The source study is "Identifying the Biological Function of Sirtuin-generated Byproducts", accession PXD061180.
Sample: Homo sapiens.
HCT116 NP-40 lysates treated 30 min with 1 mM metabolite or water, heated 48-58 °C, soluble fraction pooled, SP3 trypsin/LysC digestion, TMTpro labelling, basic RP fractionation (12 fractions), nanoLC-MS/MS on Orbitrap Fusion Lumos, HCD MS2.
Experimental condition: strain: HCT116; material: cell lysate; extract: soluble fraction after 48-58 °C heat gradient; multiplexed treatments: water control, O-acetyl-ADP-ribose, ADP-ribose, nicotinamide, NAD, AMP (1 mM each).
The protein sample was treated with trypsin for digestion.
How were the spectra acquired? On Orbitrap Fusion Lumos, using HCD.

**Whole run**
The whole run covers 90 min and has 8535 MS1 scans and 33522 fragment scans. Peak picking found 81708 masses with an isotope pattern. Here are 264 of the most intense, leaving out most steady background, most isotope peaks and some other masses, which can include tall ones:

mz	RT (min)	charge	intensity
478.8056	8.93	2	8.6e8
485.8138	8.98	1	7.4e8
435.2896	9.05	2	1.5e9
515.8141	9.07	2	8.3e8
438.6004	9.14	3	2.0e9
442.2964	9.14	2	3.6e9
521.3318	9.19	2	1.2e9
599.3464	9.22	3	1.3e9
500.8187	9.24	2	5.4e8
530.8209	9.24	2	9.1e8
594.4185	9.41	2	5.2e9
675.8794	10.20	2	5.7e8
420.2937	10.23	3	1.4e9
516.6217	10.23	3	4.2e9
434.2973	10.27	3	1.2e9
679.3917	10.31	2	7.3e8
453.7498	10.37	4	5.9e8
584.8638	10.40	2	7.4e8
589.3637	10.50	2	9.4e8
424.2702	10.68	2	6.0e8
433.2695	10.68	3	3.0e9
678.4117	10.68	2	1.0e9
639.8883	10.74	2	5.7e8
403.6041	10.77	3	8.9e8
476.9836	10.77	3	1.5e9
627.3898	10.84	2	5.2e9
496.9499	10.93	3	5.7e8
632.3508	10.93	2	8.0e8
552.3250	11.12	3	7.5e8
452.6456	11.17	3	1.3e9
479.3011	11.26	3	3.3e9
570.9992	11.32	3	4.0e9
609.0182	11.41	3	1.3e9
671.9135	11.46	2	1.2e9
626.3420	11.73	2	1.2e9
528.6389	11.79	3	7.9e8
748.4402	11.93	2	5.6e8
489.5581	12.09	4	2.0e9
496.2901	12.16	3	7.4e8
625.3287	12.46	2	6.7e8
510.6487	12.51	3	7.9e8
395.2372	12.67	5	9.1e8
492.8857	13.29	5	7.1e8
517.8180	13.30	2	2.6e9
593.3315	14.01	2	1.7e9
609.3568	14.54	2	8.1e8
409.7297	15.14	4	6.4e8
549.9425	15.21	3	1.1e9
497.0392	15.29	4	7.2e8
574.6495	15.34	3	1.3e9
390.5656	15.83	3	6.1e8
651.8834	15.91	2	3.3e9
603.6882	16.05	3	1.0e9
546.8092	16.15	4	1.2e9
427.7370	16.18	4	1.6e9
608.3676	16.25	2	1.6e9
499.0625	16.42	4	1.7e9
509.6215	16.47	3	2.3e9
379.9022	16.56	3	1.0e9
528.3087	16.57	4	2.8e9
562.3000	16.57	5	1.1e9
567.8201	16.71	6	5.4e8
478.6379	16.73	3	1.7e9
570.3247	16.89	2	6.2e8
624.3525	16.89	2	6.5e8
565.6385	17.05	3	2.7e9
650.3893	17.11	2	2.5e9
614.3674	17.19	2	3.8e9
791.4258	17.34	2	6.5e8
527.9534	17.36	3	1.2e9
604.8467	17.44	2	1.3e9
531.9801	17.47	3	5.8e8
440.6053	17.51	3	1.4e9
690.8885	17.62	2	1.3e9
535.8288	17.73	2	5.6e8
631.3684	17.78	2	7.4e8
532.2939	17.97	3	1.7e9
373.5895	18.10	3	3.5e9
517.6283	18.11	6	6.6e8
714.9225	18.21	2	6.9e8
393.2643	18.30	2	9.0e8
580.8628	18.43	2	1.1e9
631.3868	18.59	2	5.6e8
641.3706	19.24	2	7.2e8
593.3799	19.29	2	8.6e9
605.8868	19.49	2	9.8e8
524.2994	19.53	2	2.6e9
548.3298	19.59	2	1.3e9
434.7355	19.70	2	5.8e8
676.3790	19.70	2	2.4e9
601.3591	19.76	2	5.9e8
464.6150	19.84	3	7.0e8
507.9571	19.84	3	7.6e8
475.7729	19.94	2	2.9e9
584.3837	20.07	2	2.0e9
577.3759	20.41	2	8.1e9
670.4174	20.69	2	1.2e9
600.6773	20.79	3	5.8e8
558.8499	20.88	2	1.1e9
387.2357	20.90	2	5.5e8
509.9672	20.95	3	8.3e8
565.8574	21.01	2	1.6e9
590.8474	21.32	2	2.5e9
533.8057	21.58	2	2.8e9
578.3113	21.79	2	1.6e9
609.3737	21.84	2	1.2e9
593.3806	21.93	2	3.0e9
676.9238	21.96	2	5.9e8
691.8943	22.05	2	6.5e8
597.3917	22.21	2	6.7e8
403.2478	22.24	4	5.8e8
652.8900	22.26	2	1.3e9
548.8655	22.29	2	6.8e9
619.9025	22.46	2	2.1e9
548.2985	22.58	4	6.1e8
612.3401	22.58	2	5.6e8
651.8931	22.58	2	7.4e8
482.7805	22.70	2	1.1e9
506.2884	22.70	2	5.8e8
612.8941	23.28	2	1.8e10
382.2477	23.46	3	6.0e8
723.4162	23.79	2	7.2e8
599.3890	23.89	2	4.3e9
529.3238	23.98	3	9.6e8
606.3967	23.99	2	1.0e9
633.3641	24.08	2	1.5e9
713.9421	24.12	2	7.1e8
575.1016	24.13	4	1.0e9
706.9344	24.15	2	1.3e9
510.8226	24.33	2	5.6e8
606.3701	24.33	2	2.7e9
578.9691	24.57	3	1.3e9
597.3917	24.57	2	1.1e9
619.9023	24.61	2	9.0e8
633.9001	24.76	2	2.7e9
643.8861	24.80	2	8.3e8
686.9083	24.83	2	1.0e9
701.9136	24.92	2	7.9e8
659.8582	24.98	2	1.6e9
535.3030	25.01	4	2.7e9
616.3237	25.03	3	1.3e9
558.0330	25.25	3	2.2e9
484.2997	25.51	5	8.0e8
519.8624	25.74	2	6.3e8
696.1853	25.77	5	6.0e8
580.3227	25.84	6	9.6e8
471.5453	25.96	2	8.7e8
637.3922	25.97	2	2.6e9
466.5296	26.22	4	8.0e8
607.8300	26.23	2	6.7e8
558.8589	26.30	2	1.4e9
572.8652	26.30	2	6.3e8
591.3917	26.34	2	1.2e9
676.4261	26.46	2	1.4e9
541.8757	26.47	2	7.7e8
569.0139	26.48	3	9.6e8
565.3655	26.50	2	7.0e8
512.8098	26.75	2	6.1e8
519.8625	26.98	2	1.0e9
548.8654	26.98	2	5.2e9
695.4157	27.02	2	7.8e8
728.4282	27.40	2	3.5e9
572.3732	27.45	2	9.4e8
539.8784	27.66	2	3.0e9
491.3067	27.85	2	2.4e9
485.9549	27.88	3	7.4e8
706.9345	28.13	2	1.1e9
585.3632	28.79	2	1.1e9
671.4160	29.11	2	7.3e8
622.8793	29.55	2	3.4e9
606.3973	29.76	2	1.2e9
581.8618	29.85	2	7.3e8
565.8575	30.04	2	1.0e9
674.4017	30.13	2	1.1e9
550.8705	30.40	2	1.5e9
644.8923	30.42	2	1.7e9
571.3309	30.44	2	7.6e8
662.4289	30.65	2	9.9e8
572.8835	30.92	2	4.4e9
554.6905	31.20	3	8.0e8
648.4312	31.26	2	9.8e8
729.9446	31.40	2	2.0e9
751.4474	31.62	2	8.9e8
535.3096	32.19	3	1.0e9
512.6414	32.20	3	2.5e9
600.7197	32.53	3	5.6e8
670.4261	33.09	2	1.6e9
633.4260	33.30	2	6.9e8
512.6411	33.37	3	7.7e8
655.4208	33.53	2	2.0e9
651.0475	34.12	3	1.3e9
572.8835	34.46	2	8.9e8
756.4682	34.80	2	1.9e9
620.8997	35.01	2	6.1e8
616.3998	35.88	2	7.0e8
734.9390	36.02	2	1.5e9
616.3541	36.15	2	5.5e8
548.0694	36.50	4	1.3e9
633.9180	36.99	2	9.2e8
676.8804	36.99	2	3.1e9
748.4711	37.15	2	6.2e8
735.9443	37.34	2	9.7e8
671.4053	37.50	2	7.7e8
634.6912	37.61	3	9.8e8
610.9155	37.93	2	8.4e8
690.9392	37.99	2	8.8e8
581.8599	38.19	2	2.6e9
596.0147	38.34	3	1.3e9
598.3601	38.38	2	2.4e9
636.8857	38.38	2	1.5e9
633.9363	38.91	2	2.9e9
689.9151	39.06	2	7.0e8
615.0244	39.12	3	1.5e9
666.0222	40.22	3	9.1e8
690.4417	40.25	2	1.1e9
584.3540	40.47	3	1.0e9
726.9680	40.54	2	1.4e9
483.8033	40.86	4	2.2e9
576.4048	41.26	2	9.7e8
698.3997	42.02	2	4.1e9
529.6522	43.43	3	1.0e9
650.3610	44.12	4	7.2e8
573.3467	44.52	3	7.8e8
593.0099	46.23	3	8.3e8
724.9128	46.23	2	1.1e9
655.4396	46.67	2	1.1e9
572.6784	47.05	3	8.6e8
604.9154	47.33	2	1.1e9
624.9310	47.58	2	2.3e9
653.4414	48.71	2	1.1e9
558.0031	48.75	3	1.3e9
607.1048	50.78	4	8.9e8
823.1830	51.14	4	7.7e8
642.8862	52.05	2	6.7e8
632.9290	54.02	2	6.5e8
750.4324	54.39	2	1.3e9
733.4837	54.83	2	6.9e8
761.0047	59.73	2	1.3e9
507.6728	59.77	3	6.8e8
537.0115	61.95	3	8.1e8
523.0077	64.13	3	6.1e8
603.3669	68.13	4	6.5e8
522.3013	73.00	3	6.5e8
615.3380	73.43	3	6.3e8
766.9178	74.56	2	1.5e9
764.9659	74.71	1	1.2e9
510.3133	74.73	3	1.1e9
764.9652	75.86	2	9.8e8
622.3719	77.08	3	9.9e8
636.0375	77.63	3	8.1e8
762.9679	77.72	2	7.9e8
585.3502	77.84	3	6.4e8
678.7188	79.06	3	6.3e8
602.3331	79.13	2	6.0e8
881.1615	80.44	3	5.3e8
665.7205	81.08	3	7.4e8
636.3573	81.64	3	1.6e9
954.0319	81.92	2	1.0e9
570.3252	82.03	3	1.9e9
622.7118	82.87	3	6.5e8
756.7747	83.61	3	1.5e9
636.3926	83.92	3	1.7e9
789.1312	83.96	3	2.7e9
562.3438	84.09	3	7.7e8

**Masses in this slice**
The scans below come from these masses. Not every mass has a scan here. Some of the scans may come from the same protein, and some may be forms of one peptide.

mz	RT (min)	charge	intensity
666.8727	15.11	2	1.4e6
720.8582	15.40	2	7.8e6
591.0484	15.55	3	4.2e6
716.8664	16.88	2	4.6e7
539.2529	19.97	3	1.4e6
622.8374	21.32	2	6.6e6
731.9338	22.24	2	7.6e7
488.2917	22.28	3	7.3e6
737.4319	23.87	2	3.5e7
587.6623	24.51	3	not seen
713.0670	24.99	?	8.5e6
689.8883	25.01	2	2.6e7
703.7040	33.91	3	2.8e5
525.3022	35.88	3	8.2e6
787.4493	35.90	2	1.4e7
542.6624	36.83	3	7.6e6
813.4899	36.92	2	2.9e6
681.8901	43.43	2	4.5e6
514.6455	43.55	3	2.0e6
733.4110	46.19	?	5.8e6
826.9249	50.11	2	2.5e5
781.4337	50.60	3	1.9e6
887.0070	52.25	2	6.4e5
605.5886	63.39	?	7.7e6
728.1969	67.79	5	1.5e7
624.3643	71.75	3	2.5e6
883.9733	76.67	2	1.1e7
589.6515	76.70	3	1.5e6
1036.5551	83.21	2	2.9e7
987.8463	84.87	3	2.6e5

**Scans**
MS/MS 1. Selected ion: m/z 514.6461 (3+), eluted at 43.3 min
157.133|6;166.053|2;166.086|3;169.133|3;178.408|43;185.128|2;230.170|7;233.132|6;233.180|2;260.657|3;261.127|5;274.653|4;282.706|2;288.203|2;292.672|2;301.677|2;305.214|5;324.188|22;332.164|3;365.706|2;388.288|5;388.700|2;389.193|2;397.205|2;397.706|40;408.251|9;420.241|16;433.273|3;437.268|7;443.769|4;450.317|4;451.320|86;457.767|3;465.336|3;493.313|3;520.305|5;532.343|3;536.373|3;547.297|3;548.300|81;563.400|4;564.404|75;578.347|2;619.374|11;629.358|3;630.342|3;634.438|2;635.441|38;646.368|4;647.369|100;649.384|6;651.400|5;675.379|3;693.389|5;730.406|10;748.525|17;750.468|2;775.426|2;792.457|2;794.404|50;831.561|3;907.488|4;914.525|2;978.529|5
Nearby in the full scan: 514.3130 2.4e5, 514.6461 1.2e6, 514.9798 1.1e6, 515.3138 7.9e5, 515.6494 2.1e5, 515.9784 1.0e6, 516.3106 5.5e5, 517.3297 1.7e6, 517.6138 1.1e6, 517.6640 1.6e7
Annotation:
451.320 y1+ +K[+304.2071]
564.404 y2+ +L
282.706 y2++
635.441 y3+ +A
748.525 y4+ +L
420.241 b1+ +[+304.2071]-D
548.300 b2+ +Q
647.369 b3+ +V
794.404 b4+ +M[+15.9949]
907.488 b5+ +L
978.529 b6+ +A
831.561 y5-CH4SO+
629.358 b3-H2O+
630.342 b3-NH3+
730.406 b4-CH4SO+
914.525 b6-CH4SO+
520.305 a2+
619.374 a3+
493.313 prec-CH4SO+++
157.133 internal-LA-CO
185.128 internal-LA
233.132 internal-M[+15.9949]L-CO
261.127 internal-M[+15.9949]L
332.164 internal-M[+15.9949]LA
305.214 tag ion
Sequence: [+304.2071]-DQVM[+15.9949]LALK[+304.2071], very high
From: Thyroid receptor-interacting protein 11 (TRIP11, Q15643)

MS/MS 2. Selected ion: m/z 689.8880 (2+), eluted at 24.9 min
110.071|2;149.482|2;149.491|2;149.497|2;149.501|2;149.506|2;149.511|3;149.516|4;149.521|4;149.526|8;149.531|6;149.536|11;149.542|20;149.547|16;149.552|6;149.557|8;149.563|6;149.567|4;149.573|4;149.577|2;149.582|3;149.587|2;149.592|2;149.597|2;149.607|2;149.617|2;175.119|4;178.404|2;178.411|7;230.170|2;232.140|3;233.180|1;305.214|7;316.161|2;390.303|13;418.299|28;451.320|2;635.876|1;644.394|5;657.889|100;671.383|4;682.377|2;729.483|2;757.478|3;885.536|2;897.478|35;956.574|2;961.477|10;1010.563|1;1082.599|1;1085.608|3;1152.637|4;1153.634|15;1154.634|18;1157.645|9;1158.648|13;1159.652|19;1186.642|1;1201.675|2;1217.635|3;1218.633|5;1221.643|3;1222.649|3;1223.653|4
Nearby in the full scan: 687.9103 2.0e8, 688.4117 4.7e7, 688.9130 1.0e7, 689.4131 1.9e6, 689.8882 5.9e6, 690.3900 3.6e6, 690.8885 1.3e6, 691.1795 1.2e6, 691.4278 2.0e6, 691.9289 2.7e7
Annotation:
175.119 y1+ +R
961.477 y8+
418.299 b1+ +[+304.2071]-I
644.394 b3+ +PE
757.478 b4+ +I
885.536 b5+ +Q
956.574 b6+ +A
671.383 y6-CH4SO+
897.478 y8-CH4SO+
1186.642 b8-H2O+
390.303 a1+
729.483 a4+
657.889 prec-CH4SO++
305.214 tag ion
Sequence: [+304.2071]-IPEIQATM[+15.9949]R, high
From: Charged multivesicular body protein 3 (CHMP3, Q9Y3E7)

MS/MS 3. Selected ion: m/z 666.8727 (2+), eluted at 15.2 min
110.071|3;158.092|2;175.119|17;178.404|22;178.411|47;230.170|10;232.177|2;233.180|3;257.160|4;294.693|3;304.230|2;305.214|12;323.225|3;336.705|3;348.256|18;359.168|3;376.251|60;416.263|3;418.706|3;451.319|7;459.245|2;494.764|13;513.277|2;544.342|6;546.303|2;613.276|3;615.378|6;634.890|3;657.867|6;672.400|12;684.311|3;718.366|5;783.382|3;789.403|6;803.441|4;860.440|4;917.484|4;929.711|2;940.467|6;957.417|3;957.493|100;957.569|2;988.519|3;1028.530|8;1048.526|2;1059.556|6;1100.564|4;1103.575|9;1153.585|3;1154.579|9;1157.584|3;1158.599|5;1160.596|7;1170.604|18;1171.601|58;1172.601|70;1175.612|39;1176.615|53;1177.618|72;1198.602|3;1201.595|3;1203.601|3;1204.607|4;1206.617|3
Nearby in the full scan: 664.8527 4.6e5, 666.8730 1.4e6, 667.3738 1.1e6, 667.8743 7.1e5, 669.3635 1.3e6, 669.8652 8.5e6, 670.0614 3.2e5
Annotation:
175.119 y1+ +R
416.263 y4+ +AAV
718.366 y7+ +GMN
789.403 y8+ +A
860.440 y9+ +A
957.493 y10+ +P
376.251 b1+ +[+304.2071]-A
544.342 b3+ +PA
615.378 b4+ +A
672.400 b5+ +G
803.441 b6+ +M
917.484 b7+ +N
988.519 b8+ +A
1059.556 b9+ +A
158.092 y1-NH3+
257.160 y2-NH3+
513.277 y5-NH3+
940.467 y10-NH3+
348.256 a1+
657.867 prec-H2O++
305.214 tag ion
Sequence: [+304.2071]-APAAGMNAAVR, very high
From: ATP-dependent 6-phosphofructokinase, platelet type (PFKP, Q01813) (or a close relative)

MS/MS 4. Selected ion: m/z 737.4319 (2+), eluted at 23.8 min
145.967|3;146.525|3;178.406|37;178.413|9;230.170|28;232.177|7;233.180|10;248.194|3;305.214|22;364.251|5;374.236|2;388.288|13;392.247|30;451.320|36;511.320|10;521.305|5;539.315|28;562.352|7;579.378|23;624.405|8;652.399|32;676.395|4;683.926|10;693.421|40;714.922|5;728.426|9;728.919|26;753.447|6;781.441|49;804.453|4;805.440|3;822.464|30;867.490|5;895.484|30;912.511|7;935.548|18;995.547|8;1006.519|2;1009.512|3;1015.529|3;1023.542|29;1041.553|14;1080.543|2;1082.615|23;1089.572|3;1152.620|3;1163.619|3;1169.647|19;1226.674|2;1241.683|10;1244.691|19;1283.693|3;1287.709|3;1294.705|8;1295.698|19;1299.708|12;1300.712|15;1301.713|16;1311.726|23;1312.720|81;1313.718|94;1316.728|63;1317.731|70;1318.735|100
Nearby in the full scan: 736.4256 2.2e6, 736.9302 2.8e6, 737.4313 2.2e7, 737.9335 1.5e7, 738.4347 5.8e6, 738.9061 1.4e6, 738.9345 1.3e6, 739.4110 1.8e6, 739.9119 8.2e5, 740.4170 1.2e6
Annotation:
451.320 y1+ +K[+304.2071]
579.378 y2+ +Q
693.421 y3+ +N
822.464 y4+ +E
935.548 y5+ +L
1082.615 y6+ +F
392.247 b1+ +[+304.2071]-S
539.315 b2+ +F
652.399 b3+ +L
781.441 b4+ +E
895.484 b5+ +N
1023.542 b6+ +Q
562.352 y2-NH3+
676.395 y3-NH3+
804.453 y4-H2O+
805.440 y4-NH3+
521.305 b2-H2O+
1006.519 b6-NH3+
364.251 a1+
511.320 a2+
624.405 a3+
753.447 a4+
867.490 a5+
995.547 a6+
728.426 prec-H2O++
728.919 prec-NH3++
305.214 tag ion
Sequence: [+304.2071]-SFLENQK[+304.2071], very high
From: POU domain, class 2, transcription factor 1 (POU2F1, P14859)

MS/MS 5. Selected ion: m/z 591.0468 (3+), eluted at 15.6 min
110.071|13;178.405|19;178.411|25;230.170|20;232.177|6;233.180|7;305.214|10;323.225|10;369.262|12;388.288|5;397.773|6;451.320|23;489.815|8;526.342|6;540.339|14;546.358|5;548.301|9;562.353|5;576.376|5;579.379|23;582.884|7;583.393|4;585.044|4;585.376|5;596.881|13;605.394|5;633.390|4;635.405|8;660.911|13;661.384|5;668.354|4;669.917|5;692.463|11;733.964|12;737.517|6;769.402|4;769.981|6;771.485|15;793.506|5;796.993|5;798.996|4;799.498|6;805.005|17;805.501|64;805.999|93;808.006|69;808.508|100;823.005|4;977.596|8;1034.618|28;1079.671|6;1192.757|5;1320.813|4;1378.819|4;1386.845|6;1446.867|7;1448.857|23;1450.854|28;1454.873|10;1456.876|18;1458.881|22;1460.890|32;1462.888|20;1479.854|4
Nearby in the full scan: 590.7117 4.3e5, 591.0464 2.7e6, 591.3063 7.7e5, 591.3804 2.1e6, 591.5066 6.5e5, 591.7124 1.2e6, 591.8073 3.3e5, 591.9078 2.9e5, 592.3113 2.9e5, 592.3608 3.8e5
Annotation:
451.320 y1+ +K[+304.2071]
579.379 y2+ +Q
692.463 y3+ +I
793.506 y4+ +T
977.596 y6+ +PS
1034.618 y7+ +G
737.517 b1+ +[+304.2071]-K[+304.2071]
369.262 b1++
397.773 b2++ +G
489.815 b4++ +PS
1079.671 b5+ +T
540.339 b5++
1192.757 b6+ +I
596.881 b6++
1320.813 b7+ +Q
660.911 b7++
562.353 y2-NH3+
585.044 prec-H2O+++
585.376 prec-NH3+++
305.214 tag ion
Sequence: [+304.2071]-K[+304.2071]GPSTIQK[+304.2071], very high
From: Transcription elongation factor SPT6 (SUPT6H, Q7KZ85)

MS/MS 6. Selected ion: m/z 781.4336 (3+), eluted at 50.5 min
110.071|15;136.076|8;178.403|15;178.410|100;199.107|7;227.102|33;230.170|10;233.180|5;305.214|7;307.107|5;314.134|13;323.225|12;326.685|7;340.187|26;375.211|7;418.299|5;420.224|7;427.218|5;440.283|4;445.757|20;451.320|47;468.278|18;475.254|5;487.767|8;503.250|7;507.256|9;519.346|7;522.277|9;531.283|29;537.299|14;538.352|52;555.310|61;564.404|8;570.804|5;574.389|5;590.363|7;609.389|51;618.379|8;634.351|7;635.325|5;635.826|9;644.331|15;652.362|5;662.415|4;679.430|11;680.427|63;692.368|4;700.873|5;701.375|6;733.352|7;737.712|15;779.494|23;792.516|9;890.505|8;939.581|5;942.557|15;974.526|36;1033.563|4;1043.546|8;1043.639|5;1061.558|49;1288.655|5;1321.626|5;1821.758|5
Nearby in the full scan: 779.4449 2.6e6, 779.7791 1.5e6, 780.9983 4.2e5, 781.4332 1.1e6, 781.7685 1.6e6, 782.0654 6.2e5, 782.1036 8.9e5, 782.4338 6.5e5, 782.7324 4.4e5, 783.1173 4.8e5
Annotation:
451.320 y1+ +K[+304.2071]
538.352 y2+ +S
609.389 y3+ +A
680.427 y4+ +A
779.494 y5+ +V
942.557 y6+ +Y
468.278 b1+ +[+304.2071]-Y
555.310 b2+ +S
652.362 b3+ +P
974.526 b6+ +PPQ
1061.558 b7+ +S
662.415 y4-H2O+
537.299 b2-H2O+
634.351 b3-H2O+
1043.546 b7-H2O+
440.283 a1+
1033.563 a7+
199.107 internal-PE-CO
227.102 internal-PE
314.134 internal-SPE
340.187 internal-PEL
420.224 internal-PPPQ
427.218 internal-SPEL
503.250 internal-PELY
507.256 internal-PPPQS
136.076 immonium Y
305.214 tag ion
Sequence: [+304.2071]-YSPPPQSPELYVAASK[+304.2071], very high
From: N-alpha-acetyltransferase 35, NatC auxiliary subunit (NAA35, Q5VZE5)

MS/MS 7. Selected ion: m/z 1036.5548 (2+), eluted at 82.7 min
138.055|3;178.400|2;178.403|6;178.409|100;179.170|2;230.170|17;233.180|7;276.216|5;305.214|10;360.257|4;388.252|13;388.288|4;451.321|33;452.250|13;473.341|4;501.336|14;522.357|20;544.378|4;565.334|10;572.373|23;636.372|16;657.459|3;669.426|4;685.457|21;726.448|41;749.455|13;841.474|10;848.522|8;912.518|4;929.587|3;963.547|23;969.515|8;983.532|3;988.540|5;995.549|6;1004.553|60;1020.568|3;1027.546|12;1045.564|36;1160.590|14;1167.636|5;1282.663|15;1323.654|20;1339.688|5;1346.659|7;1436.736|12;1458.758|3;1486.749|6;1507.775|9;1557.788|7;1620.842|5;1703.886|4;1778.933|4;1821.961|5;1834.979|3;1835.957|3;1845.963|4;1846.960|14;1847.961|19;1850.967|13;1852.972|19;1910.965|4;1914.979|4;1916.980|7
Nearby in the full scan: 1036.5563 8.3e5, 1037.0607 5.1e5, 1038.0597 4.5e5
Annotation:
451.321 y1+ +K[+304.2071]
522.357 y2+ +A
669.426 y3+ +F
726.448 y4+ +G
841.474 y5+ +D
988.540 y6+ +F
1045.564 y7+ +G
1160.590 y8+ +D
1323.654 y9+ +Y
1436.736 y10+ +I
1507.775 y11+ +A
452.250 b1+ +[+304.2071]-M[+15.9949]
565.334 b2+ +L
636.372 b3+ +A
749.455 b4+ +I
912.518 b5+ +Y
1027.546 b6+ +D
1346.659 b9+ +GFD
501.336 b2-CH4SO+
572.373 b3-CH4SO+
685.457 b4-CH4SO+
848.522 b5-CH4SO+
963.547 b6-CH4SO+
1020.568 b7-CH4SO+
1167.636 b8-CH4SO+
1282.663 b9-CH4SO+
1339.688 b10-CH4SO+
1486.749 b11-CH4SO+
1557.788 b12-CH4SO+
1004.553 prec-CH4SO++
305.214 tag ion
Sequence: [+304.2071]-M[+15.9949]LAIYDGFDGFAK[+304.2071], very high
From: ATP-dependent 6-phosphofructokinase, platelet type (PFKP, Q01813)

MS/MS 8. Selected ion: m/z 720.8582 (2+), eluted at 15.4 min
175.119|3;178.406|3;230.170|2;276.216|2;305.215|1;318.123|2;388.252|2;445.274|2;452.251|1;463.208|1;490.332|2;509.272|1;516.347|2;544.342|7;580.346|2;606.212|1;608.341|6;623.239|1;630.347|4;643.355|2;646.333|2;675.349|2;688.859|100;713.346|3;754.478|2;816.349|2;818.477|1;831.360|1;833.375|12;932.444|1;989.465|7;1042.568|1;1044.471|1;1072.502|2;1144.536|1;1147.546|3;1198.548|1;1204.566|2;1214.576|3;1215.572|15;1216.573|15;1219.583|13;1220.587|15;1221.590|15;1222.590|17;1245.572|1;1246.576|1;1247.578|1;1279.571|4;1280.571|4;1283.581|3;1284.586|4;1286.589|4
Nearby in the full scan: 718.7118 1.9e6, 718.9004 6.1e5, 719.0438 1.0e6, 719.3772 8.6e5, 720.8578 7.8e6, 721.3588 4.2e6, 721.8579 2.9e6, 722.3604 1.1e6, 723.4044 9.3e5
Annotation:
175.119 y1+ +R
463.208 y4+ +GAC[+57.0215]
623.239 y5+ +C[+57.0215]
833.375 y7+ +PI
932.444 y8+ +V
989.465 y9+ +G
452.251 b1+ +[+304.2071]-M[+15.9949]
509.272 b2+ +G
608.341 b3+ +V
818.477 b5+ +PI
318.123 y2-NH3+
606.212 y5-NH3+
816.349 y7-NH3+
445.274 b2-CH4SO+
544.342 b3-CH4SO+
754.478 b5-CH4SO+
1042.568 b8-CH4SO+
580.346 a3+
688.859 prec-CH4SO++
305.215 tag ion
Sequence: [+304.2071]-M[+15.9949]GVPIC[+57.0215]GAC[+57.0215]R, high
From: LIM and senescent cell antigen-like-containing domain protein 1 (LIMS1, P48059) (or a close relative)

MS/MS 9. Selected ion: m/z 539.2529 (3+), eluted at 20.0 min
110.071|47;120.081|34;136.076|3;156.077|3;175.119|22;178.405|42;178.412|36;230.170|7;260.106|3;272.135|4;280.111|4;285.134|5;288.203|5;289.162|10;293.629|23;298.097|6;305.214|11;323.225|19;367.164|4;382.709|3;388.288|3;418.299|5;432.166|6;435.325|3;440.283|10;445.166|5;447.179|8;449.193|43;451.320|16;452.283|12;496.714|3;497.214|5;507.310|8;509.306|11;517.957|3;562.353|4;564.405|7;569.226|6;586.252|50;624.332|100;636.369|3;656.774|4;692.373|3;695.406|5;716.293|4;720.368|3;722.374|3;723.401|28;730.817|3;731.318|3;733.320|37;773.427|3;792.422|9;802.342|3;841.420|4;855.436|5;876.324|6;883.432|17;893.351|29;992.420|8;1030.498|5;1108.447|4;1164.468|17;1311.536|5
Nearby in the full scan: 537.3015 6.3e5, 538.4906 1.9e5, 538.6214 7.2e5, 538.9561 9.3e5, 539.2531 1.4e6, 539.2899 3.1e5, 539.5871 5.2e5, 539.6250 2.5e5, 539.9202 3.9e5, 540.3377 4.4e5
Annotation:
175.119 y1+ +R
289.162 y2+ +N
449.193 y3+ +C[+57.0215]
586.252 y4+ +H
293.629 y4++
733.320 y5+ +F
367.164 y5++
893.351 y6+ +C[+57.0215]
447.179 y6++
992.420 y7+ +V
496.714 y7++
1164.468 y9+ +GD
452.283 b1+ +[+304.2071]-F
509.306 b2+ +G
624.332 b3+ +D
723.401 b4+ +V
883.432 b5+ +C[+57.0215]
1030.498 b6+ +F
272.135 y2-NH3+
432.166 y3-NH3+
569.226 y4-NH3+
716.293 y5-NH3+
876.324 y6-NH3+
695.406 a4+
855.436 a5+
260.106 internal-VC[+57.0215]
285.134 internal-FH
298.097 internal-HC[+57.0215]
445.166 internal-C[+57.0215]FH
110.071 immonium H
120.081 immonium F
305.214 tag ion
Sequence: [+304.2071]-FGDVC[+57.0215]FHC[+57.0215]NR, very high
From: LIM and senescent cell antigen-like-containing domain protein 1 (LIMS1, P48059)

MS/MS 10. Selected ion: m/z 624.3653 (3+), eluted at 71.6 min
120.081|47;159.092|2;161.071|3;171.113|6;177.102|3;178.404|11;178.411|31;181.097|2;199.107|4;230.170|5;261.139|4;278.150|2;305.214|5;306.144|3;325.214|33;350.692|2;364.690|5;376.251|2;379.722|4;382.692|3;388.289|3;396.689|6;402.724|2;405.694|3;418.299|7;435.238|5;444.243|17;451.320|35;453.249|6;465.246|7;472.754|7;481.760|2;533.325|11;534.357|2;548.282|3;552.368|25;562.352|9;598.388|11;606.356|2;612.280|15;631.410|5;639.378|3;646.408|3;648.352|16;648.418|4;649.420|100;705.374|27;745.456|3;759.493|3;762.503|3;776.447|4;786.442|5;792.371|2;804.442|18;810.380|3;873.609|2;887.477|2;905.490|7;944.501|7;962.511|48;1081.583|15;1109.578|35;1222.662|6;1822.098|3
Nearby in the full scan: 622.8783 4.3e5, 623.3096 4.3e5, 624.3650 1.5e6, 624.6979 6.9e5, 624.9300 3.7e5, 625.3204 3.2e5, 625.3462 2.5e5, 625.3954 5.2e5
Annotation:
451.320 y1+ +K[+304.2071]
552.368 y2+ +T
649.420 y3+ +P
325.214 y3++
762.503 y4+ +I
418.299 b1+ +[+304.2071]-L
533.325 b2+ +D
648.352 b3+ +N[+0.9840]
705.374 b4+ +G
804.442 b5+ +V
905.490 b6+ +T
962.511 b7+ +G
1109.578 b8+ +F
1222.662 b9+ +I
534.357 y2-H2O+
631.410 y3-H2O+
887.477 b6-H2O+
944.501 b7-H2O+
776.447 a5+
1081.583 a8+
171.113 internal-PT-CO
181.097 internal-PT-H2O
199.107 internal-PT
306.144 internal-TGF
120.081 immonium F
305.214 tag ion
Sequence: [+304.2071]-LDN[+0.9840]GVTGFIPTK[+304.2071], very high
From: Transcription elongation factor SPT6 (SUPT6H, Q7KZ85)

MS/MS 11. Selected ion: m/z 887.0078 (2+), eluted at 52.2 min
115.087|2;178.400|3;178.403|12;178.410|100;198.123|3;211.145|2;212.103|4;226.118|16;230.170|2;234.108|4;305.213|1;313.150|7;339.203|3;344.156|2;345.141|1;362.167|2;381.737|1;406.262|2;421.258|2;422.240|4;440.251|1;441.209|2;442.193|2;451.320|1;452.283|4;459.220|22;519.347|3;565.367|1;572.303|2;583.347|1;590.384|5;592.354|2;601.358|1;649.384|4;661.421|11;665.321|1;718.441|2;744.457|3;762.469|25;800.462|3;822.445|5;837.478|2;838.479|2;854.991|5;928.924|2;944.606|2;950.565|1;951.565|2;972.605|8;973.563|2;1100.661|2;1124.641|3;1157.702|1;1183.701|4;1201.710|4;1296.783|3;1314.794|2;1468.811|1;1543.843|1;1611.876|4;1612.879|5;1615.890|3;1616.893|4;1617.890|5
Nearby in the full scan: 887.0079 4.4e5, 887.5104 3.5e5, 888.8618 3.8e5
Annotation:
234.108 y2+ +SQ
362.167 y3+ +Q
459.220 y4+ +P
572.303 y5+ +L
406.262 b1+ +[+304.2071]-T
519.347 b2+ +I
590.384 b3+ +A
661.421 b4+ +A
762.469 b5+ +T
972.605 b7+ +PI
1100.661 b8+ +Q
1201.710 b9+ +T
1314.794 b10+ +L
344.156 y3-H2O+
345.141 y3-NH3+
441.209 y4-H2O+
442.193 y4-NH3+
744.457 b5-H2O+
1183.701 b9-H2O+
1296.783 b10-H2O+
944.606 a7+
313.150 internal-PQS
339.203 internal-PIQ
440.251 internal-TPIQ
305.213 tag ion
Sequence: [+304.2071]-TIAATPIQTLPQSQ, very high
From: POU domain, class 2, transcription factor 1 (POU2F1, P14859)

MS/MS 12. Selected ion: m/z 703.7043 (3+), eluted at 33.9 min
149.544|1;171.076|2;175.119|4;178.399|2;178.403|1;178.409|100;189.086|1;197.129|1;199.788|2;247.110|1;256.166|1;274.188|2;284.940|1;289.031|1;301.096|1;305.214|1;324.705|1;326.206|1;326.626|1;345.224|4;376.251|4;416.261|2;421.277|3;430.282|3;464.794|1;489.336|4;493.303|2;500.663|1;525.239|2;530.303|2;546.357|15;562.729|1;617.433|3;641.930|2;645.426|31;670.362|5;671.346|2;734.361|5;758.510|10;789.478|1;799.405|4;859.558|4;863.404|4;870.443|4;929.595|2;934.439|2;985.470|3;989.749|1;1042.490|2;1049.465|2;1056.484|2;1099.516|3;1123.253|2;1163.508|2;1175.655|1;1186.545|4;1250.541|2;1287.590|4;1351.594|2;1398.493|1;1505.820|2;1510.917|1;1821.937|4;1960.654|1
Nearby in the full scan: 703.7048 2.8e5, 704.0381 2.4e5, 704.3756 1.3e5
Annotation:
175.119 y1+ +R
274.188 y2+ +V
345.224 y3+ +A
416.261 y4+ +A
530.303 y5+ +N
734.361 y7+ +GM[+15.9949]
863.404 y8+ +Q[+0.9840]
934.439 y9+ +A
1049.465 y10+ +D
525.239 y10++
1163.508 y12+ +GG
1250.541 y13+ +S
1351.594 y14+ +T
376.251 b1+ +[+304.2071]-A
489.336 b2+ +I
546.357 b3+ +G
645.426 b4+ +V
758.510 b5+ +L
859.558 b6+ +T
1175.655 b10+
670.362 y7-CH4SO+
799.405 y8-CH4SO+
870.443 y9-CH4SO+
985.470 y10-CH4SO+
1042.490 y11-CH4SO+
1099.516 y12-CH4SO+
1186.545 y13-CH4SO+
1287.590 y14-CH4SO+
617.433 a4+
305.214 tag ion
Sequence: [+304.2071]-AIGVLTSGGDAQ[+0.9840]GM[+15.9949]NAAVR, very high
From: ATP-dependent 6-phosphofructokinase, platelet type (PFKP, Q01813) (or a close relative)

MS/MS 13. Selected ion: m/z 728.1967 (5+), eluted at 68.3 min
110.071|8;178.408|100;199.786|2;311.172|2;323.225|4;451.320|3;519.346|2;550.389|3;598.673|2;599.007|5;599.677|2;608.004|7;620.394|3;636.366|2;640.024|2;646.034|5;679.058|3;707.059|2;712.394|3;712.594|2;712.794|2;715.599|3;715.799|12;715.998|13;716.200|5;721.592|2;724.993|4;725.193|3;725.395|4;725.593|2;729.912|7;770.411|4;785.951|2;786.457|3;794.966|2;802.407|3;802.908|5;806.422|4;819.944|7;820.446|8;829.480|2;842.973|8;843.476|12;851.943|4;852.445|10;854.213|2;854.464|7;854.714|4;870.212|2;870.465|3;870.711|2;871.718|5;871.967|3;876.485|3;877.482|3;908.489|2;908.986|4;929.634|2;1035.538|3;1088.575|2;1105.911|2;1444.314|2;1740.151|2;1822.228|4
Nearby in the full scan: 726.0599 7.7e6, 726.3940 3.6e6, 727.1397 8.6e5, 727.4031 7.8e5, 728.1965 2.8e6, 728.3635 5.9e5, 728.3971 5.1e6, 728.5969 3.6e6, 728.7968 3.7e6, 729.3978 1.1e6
Annotation: no assignments
Sequence: no peptide assigned

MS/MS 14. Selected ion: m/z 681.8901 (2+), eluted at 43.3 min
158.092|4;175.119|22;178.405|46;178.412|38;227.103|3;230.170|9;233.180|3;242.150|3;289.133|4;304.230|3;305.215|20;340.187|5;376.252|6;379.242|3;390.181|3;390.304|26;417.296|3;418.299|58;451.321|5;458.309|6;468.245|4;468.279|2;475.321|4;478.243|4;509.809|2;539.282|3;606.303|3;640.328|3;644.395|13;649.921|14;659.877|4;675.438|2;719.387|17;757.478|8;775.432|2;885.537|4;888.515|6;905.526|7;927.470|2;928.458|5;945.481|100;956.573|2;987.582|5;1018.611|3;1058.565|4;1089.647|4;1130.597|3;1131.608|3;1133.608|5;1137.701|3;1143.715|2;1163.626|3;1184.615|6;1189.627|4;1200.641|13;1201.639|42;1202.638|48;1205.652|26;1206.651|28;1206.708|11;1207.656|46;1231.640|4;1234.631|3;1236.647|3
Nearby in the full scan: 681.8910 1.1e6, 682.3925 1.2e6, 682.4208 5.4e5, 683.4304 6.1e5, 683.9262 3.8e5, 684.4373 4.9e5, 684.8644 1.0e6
Against scan 2, this peptide measures about 16.00 Da lighter. The peaks in common include that scan's b1+, b3+, b4+, b5+, b6+ and y1+. Moved by the same mass: scan 2's y8+ to 945.481.
Annotation:
175.119 y1+ +R
478.243 y4+ +ATM
606.303 y5+ +Q
719.387 y6+ +I
945.481 y8+ +PE
418.299 b1+ +[+304.2071]-I
644.395 b3+ +PE
757.478 b4+ +I
885.537 b5+ +Q
956.573 b6+ +A
158.092 y1-NH3+
289.133 y2-NH3+
390.181 y3-NH3+
927.470 y8-H2O+
928.458 y8-NH3+
390.304 a1+
340.187 internal-PEI
468.245 internal-PEIQ
539.282 internal-PEIQA
640.328 internal-PEIQAT
305.215 tag ion
Sequence: [+304.2071]-IPEIQATMR, very high
From: Charged multivesicular body protein 3 (CHMP3, Q9Y3E7)

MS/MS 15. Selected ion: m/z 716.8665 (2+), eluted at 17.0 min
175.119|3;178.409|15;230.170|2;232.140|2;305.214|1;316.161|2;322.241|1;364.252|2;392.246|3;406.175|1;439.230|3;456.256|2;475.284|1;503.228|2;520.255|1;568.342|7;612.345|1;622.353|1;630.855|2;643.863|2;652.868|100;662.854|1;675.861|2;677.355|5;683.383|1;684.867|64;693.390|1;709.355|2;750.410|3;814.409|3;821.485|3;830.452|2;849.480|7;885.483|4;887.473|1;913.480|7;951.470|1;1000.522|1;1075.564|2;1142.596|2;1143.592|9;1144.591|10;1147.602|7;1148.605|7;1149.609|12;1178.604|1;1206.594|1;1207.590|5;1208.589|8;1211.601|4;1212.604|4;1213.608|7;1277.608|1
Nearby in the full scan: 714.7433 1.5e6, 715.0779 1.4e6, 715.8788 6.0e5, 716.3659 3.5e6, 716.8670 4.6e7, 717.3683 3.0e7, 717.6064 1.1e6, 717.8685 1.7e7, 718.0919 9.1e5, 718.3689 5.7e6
Annotation:
175.119 y1+ +R
520.255 y4+ +PTM[+15.9949]
392.246 b1+ +[+304.2071]-S
814.409 b5+
913.480 b6+ +V
406.175 y3-NH3+
456.256 y4-CH4SO+
503.228 y4-NH3+
612.345 y6-CH4SO+
683.383 y7-CH4SO+
830.452 y8-CH4SO+
475.284 b2-CH4SO+
622.353 b3-CH4SO+
693.390 b4-CH4SO+
750.410 b5-CH4SO+
849.480 b6-CH4SO+
364.252 a1+
885.483 a6+
684.867 prec-CH4SO++
305.214 tag ion
Sequence: [+304.2071]-SM[+15.9949]FAGVPTM[+15.9949]R, high
From: Surfeit locus protein 4 (SURF4, O15260)

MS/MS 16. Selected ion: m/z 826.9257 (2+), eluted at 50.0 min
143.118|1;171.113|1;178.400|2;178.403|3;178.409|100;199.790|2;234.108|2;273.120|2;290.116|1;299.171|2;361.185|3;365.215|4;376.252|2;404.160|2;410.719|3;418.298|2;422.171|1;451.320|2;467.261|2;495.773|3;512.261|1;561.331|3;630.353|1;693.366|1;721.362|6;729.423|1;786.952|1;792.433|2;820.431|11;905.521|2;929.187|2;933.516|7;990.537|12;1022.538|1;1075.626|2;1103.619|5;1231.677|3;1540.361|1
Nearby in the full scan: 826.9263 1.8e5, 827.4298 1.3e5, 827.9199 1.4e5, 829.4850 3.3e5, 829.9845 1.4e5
Annotation:
234.108 y2+ +TN
422.171 y4+ +MG
376.252 b1+ +[+304.2071]-A
561.331 b3+ +GQ
721.362 b4+ +C[+57.0215]
820.431 b5+ +V
933.516 b6+ +I
990.537 b7+ +G
1103.619 b8+ +L
1231.677 b9+ +Q
273.120 y3-H2O+
404.160 y4-H2O+
693.366 a4+
792.433 a5+
905.521 a6+
1075.626 a8+
290.116 internal-MGT
299.171 internal-GLQ
Sequence: [+304.2071]-AGQC[+57.0215]VIGLQMGTN, very high
From: Calponin-2 (CNN2, Q99439)

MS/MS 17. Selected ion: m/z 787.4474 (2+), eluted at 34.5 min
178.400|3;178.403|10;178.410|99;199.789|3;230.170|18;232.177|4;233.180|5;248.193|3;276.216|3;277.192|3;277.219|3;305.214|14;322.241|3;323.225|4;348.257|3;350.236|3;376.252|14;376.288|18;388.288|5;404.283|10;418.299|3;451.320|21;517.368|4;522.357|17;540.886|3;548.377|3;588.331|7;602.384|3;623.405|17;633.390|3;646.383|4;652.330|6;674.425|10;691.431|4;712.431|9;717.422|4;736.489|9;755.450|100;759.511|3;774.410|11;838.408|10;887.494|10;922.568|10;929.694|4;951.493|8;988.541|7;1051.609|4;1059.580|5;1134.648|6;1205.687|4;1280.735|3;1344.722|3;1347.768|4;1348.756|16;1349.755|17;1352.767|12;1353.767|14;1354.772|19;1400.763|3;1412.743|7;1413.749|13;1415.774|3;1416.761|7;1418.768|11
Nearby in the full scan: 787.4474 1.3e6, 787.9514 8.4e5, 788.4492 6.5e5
Annotation:
451.320 y1+ +K[+304.2071]
522.357 y2+ +A
623.405 y3+ +T
736.489 y4+ +I
922.568 y5+ +W
1051.609 y6+ +E
376.252 b1+ +[+304.2071]-A
652.330 b3+ +M[+15.9949]E
838.408 b4+ +W
951.493 b5+ +I
1134.648 y7-CH4SO+
588.331 b3-CH4SO+
774.410 b4-CH4SO+
887.494 b5-CH4SO+
988.541 b6-CH4SO+
1059.580 b7-CH4SO+
348.257 a1+
755.450 prec-CH4SO++
305.214 tag ion
Sequence: [+304.2071]-AM[+15.9949]EWITAK[+304.2071], very high
From: ATP-dependent 6-phosphofructokinase, platelet type (PFKP, Q01813)

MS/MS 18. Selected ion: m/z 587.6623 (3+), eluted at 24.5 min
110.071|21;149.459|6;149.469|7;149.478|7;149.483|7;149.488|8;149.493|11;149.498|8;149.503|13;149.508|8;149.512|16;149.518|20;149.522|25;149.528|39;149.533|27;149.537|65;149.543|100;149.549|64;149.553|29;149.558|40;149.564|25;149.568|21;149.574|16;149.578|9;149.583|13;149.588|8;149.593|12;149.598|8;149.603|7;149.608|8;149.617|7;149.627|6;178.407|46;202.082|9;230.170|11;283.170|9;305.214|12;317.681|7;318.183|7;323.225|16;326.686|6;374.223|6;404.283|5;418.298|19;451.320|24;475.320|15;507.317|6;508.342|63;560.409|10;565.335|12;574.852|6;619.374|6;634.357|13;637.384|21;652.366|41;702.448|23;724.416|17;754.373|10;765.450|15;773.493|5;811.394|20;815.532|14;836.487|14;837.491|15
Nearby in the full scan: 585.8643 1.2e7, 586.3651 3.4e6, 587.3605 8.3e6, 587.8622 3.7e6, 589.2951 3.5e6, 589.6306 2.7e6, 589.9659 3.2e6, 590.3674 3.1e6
Annotation:
451.320 y1+ +K[+304.2071]
508.342 y2+ +G
637.384 y3+ +E
724.416 y4+ +S
418.298 b1+ +[+304.2071]-L
565.335 b2+ +M[+15.9949]
652.366 b3+ +S
765.450 b4+ +L
836.487 b5+ +A
619.374 y3-H2O+
634.357 b3-H2O+
305.214 tag ion
Sequence: [+304.2071]-LM[+15.9949]SLANSSEGK[+304.2071], very high
From: Thyroid receptor-interacting protein 11 (TRIP11, Q15643)

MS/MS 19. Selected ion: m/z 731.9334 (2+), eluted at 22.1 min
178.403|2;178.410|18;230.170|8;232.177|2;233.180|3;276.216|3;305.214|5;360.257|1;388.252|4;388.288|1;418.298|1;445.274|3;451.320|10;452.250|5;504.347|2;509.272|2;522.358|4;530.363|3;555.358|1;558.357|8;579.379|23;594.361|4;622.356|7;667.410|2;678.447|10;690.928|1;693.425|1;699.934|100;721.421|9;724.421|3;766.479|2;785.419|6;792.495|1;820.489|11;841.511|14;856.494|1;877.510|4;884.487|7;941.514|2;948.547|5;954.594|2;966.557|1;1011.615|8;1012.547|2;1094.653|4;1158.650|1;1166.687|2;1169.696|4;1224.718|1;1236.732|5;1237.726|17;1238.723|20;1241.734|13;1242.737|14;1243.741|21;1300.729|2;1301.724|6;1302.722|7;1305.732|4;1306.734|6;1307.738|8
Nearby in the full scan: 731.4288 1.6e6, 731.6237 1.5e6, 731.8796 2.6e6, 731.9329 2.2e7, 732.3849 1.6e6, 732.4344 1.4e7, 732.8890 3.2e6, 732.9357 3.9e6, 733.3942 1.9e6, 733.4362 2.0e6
Annotation:
451.320 y1+ +K[+304.2071]
522.358 y2+ +A
579.379 y3+ +G
678.447 y4+ +V
841.511 y5+ +Y
954.594 y6+ +I
1011.615 y7+ +G
452.250 b1+ +[+304.2071]-M[+15.9949]
509.272 b2+ +G
622.356 b3+ +I
785.419 b4+ +Y
884.487 b5+ +V
941.514 b6+ +G
1012.547 b7+ +A
504.347 y2-H2O+
445.274 b2-CH4SO+
558.357 b3-CH4SO+
721.421 b4-CH4SO+
820.489 b5-CH4SO+
877.510 b6-CH4SO+
948.547 b7-CH4SO+
594.361 a3+
856.494 a5+
699.934 prec-CH4SO++
305.214 tag ion
Sequence: [+304.2071]-M[+15.9949]GIYVGAK[+304.2071], very high
From: ATP-dependent 6-phosphofructokinase, platelet type (PFKP, Q01813) (or a close relative)

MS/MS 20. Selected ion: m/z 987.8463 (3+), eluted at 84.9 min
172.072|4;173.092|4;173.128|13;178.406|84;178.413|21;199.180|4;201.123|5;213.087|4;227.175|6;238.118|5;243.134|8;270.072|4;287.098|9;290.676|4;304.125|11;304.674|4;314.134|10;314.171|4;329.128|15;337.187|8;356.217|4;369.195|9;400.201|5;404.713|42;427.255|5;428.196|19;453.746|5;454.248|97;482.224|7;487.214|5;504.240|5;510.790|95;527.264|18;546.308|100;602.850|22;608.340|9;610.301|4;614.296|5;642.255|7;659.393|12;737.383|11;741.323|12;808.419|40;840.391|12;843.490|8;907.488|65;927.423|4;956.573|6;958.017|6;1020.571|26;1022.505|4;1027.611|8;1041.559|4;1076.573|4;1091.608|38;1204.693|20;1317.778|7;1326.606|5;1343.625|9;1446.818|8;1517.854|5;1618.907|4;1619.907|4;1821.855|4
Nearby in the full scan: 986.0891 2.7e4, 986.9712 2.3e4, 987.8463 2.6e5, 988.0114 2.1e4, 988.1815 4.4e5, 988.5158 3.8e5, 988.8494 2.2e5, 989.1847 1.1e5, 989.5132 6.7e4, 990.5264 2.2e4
Annotation:
304.125 y3+ +NGN
504.240 y5+ +SL
1343.625 y13+
608.340 b3+ +[+304.2071]-M[+15.9949]GV
737.383 b4+ +E
808.419 b5+ +A
907.488 b6+ +V
1020.571 b7+ +I
1091.608 b8+ +A
1204.693 b9+ +L
1317.778 b10+ +L
1446.818 b11+ +E
1517.854 b12+ +A
1618.907 b13+ +T
172.072 y2-H2O+
287.098 y3-NH3+
487.214 y5-NH3+
1326.606 y13-NH3+
843.490 b6-CH4SO+
956.573 b7-CH4SO+
1027.611 b8-CH4SO+
314.134 internal-TPD
314.171 internal-LEA
329.128 internal-PAC[+57.0215]
356.217 internal-LLE
427.255 internal-ALLE
428.196 internal-PAC[+57.0215]V
482.224 internal-PDTPA
527.264 internal-PAC[+57.0215]VV
614.296 internal-PAC[+57.0215]VVS
642.255 internal-PDTPAC[+57.0215]
1619.907 b13+ isotope
Sequence: [+304.2071]-M[+15.9949]GVEAVIALLEATPDTPAC[+57.0215]VVSLNGN, very high
From: ATP-dependent 6-phosphofructokinase, platelet type (PFKP, Q01813)

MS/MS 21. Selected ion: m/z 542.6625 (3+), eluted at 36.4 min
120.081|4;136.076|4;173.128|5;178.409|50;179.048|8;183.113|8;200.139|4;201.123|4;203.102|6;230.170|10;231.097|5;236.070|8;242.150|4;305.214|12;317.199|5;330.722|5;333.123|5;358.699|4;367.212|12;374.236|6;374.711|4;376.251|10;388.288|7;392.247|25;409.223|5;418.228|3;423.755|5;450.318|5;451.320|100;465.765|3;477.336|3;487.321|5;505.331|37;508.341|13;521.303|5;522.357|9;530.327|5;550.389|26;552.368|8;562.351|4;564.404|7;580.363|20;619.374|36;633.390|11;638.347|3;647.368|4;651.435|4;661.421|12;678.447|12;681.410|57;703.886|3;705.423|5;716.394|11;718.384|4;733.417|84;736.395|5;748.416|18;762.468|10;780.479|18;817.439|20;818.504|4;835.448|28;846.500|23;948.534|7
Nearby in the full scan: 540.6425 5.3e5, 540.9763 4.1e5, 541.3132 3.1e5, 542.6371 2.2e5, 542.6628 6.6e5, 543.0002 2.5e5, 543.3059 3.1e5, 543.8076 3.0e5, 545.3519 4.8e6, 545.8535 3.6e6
Annotation:
451.320 y1+ +K[+304.2071]
580.363 y2+ +E
681.410 y3+ +T
780.479 y4+ +V
392.247 b1+ +[+304.2071]-S
505.331 b2+ +I
619.374 b3+ +N
733.417 b4+ +N
846.500 b5+ +L
562.351 y2-H2O+
762.468 y4-H2O+
487.321 b2-H2O+
716.394 b4-NH3+
477.336 a2+
705.423 a4+
818.504 a5+
173.128 internal-VT-CO
183.113 internal-VT-H2O
201.123 internal-VT
203.102 internal-TE-CO
231.097 internal-TE
305.214 tag ion
Sequence: [+304.2071]-SINNLVTEK[+304.2071], very high
From: Isoform 2 of SWI/SNF-related matrix-associated actin-dependent regulator of chromatin subfamily A containing DEAD/H box 1 (SMARCAD1, Q9H4L7-2)

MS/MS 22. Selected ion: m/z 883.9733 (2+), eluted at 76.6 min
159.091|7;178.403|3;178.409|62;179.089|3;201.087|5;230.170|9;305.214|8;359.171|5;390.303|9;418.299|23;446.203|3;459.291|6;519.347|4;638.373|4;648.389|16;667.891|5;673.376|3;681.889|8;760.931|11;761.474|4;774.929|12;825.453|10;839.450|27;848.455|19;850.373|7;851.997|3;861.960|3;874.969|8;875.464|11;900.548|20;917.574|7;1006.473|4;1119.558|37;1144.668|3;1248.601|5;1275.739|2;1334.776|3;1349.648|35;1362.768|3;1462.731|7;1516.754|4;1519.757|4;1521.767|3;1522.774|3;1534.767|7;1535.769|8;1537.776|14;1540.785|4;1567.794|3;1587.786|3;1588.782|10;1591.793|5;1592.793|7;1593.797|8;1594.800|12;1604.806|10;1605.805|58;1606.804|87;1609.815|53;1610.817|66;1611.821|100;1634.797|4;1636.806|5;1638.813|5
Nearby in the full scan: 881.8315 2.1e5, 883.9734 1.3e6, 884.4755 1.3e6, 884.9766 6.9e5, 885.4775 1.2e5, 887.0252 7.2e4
Annotation:
850.373 y7+
1006.473 y8+ +R
1119.558 y9+ +L
1248.601 y10+ +E
1349.648 y11+ +T
418.299 b1+ +[+304.2071]-I
519.347 b2+ +T
648.389 b3+ +E
761.474 b4+ +L
917.574 b5+ +R
1275.739 b8+ +PFN
638.373 b8++
1362.768 b9+ +S
681.889 b9++
774.929 b10++ +W
839.450 b11++ +E
201.087 y2-H2O+
900.548 b5-NH3+
1144.668 b7-NH3+
673.376 b9-NH3++
390.303 a1+
1334.776 a9+
874.969 prec-H2O++
875.464 prec-NH3++
359.171 internal-PFN
446.203 internal-PFNS
159.091 immonium W
305.214 tag ion
Sequence: [+304.2071]-ITELRPFNSWEA, very high
From: Isoform 2 of SWI/SNF-related matrix-associated actin-dependent regulator of chromatin subfamily A containing DEAD/H box 1 (SMARCAD1, Q9H4L7-2) (or a close relative)

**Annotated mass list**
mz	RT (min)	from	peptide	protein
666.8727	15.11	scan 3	[+304.2071]-APAAGMNAAVR	PFKP (or a close relative)
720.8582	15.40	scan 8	[+304.2071]-M[+15.9949]GVPIC[+57.0215]GAC[+57.0215]R	LIMS1 (or a close relative)
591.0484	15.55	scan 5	[+304.2071]-K[+304.2071]GPSTIQK[+304.2071]	SUPT6H
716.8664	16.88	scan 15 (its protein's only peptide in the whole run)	[+304.2071]-SM[+15.9949]FAGVPTM[+15.9949]R	SURF4 (rests on one peptide)
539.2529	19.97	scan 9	[+304.2071]-FGDVC[+57.0215]FHC[+57.0215]NR	LIMS1
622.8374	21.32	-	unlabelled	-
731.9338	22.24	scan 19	[+304.2071]-M[+15.9949]GIYVGAK[+304.2071]	PFKP (or a close relative)
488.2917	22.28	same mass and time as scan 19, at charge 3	[+304.2071]-M[+15.9949]GIYVGAK[+304.2071]	PFKP (or a close relative)
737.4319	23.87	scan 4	[+304.2071]-SFLENQK[+304.2071]	POU2F1
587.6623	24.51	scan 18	[+304.2071]-LM[+15.9949]SLANSSEGK[+304.2071]	TRIP11
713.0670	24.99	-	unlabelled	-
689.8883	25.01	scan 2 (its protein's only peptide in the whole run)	[+304.2071]-IPEIQATM[+15.9949]R	CHMP3 (rests on one peptide)
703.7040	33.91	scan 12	[+304.2071]-AIGVLTSGGDAQ[+0.9840]GM[+15.9949]NAAVR	PFKP (or a close relative)
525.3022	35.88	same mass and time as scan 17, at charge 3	[+304.2071]-AM[+15.9949]EWITAK[+304.2071]	PFKP
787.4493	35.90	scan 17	[+304.2071]-AM[+15.9949]EWITAK[+304.2071]	PFKP
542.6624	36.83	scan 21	[+304.2071]-SINNLVTEK[+304.2071]	SMARCAD1
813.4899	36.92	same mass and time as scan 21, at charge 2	[+304.2071]-SINNLVTEK[+304.2071]	SMARCAD1
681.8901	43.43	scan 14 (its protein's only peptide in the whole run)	[+304.2071]-IPEIQATMR	CHMP3 (rests on one peptide)
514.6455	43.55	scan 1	[+304.2071]-DQVM[+15.9949]LALK[+304.2071]	TRIP11
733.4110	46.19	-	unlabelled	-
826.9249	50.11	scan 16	[+304.2071]-AGQC[+57.0215]VIGLQMGTN	CNN2
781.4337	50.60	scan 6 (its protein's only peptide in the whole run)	[+304.2071]-YSPPPQSPELYVAASK[+304.2071]	NAA35 (rests on one peptide)
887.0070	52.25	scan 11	[+304.2071]-TIAATPIQTLPQSQ	POU2F1
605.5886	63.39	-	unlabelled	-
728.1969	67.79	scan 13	unlabelled	-
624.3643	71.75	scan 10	[+304.2071]-LDN[+0.9840]GVTGFIPTK[+304.2071]	SUPT6H
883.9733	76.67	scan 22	[+304.2071]-ITELRPFNSWEA	SMARCAD1 (or a close relative)
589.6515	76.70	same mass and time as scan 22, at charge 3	[+304.2071]-ITELRPFNSWEA	SMARCAD1 (or a close relative)
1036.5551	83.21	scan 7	[+304.2071]-M[+15.9949]LAIYDGFDGFAK[+304.2071]	PFKP
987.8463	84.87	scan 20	[+304.2071]-M[+15.9949]GVEAVIALLEATPDTPAC[+57.0215]VVSLNGN	PFKP

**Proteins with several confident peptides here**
- Scans 1 and 18: 2 peptides of Thyroid receptor-interacting protein 11 (TRIP11, Q15643). These scans cover residues 1547-1554 and 1768-1778 of its 1979 residues.
- Scans 3, 7, 12, 17, 19 and 20: 6 peptides of ATP-dependent 6-phosphofructokinase, platelet type (PFKP, Q01813). These scans cover residues 26-44, 49-56, 325-350, 420-430, 443-455 and 693-700 of its 784 residues. 3 of the peptides could also come from a close relative.
- Scans 4 and 11: 2 peptides of POU domain, class 2, transcription factor 1 (POU2F1, P14859). These scans cover residues 255-268 and 397-403 of its 743 residues.
- Scans 5 and 10: 2 peptides of Transcription elongation factor SPT6 (SUPT6H, Q7KZ85). These scans cover residues 351-358 and 1232-1243 of its 1726 residues.
- Scans 8 and 9: 2 peptides of LIM and senescent cell antigen-like-containing domain protein 1 (LIMS1, P48059). These scans cover residues 188-197 and 248-257 of its 325 residues. 1 of the peptides could also come from a close relative.
- Scans 21 and 22: 2 peptides of Isoform 2 of SWI/SNF-related matrix-associated actin-dependent regulator of chromatin subfamily A containing DEAD/H box 1 (SMARCAD1, Q9H4L7-2). These scans cover residues 415-426 and 761-769 of its 1028 residues. 1 of the peptides could also come from a close relative.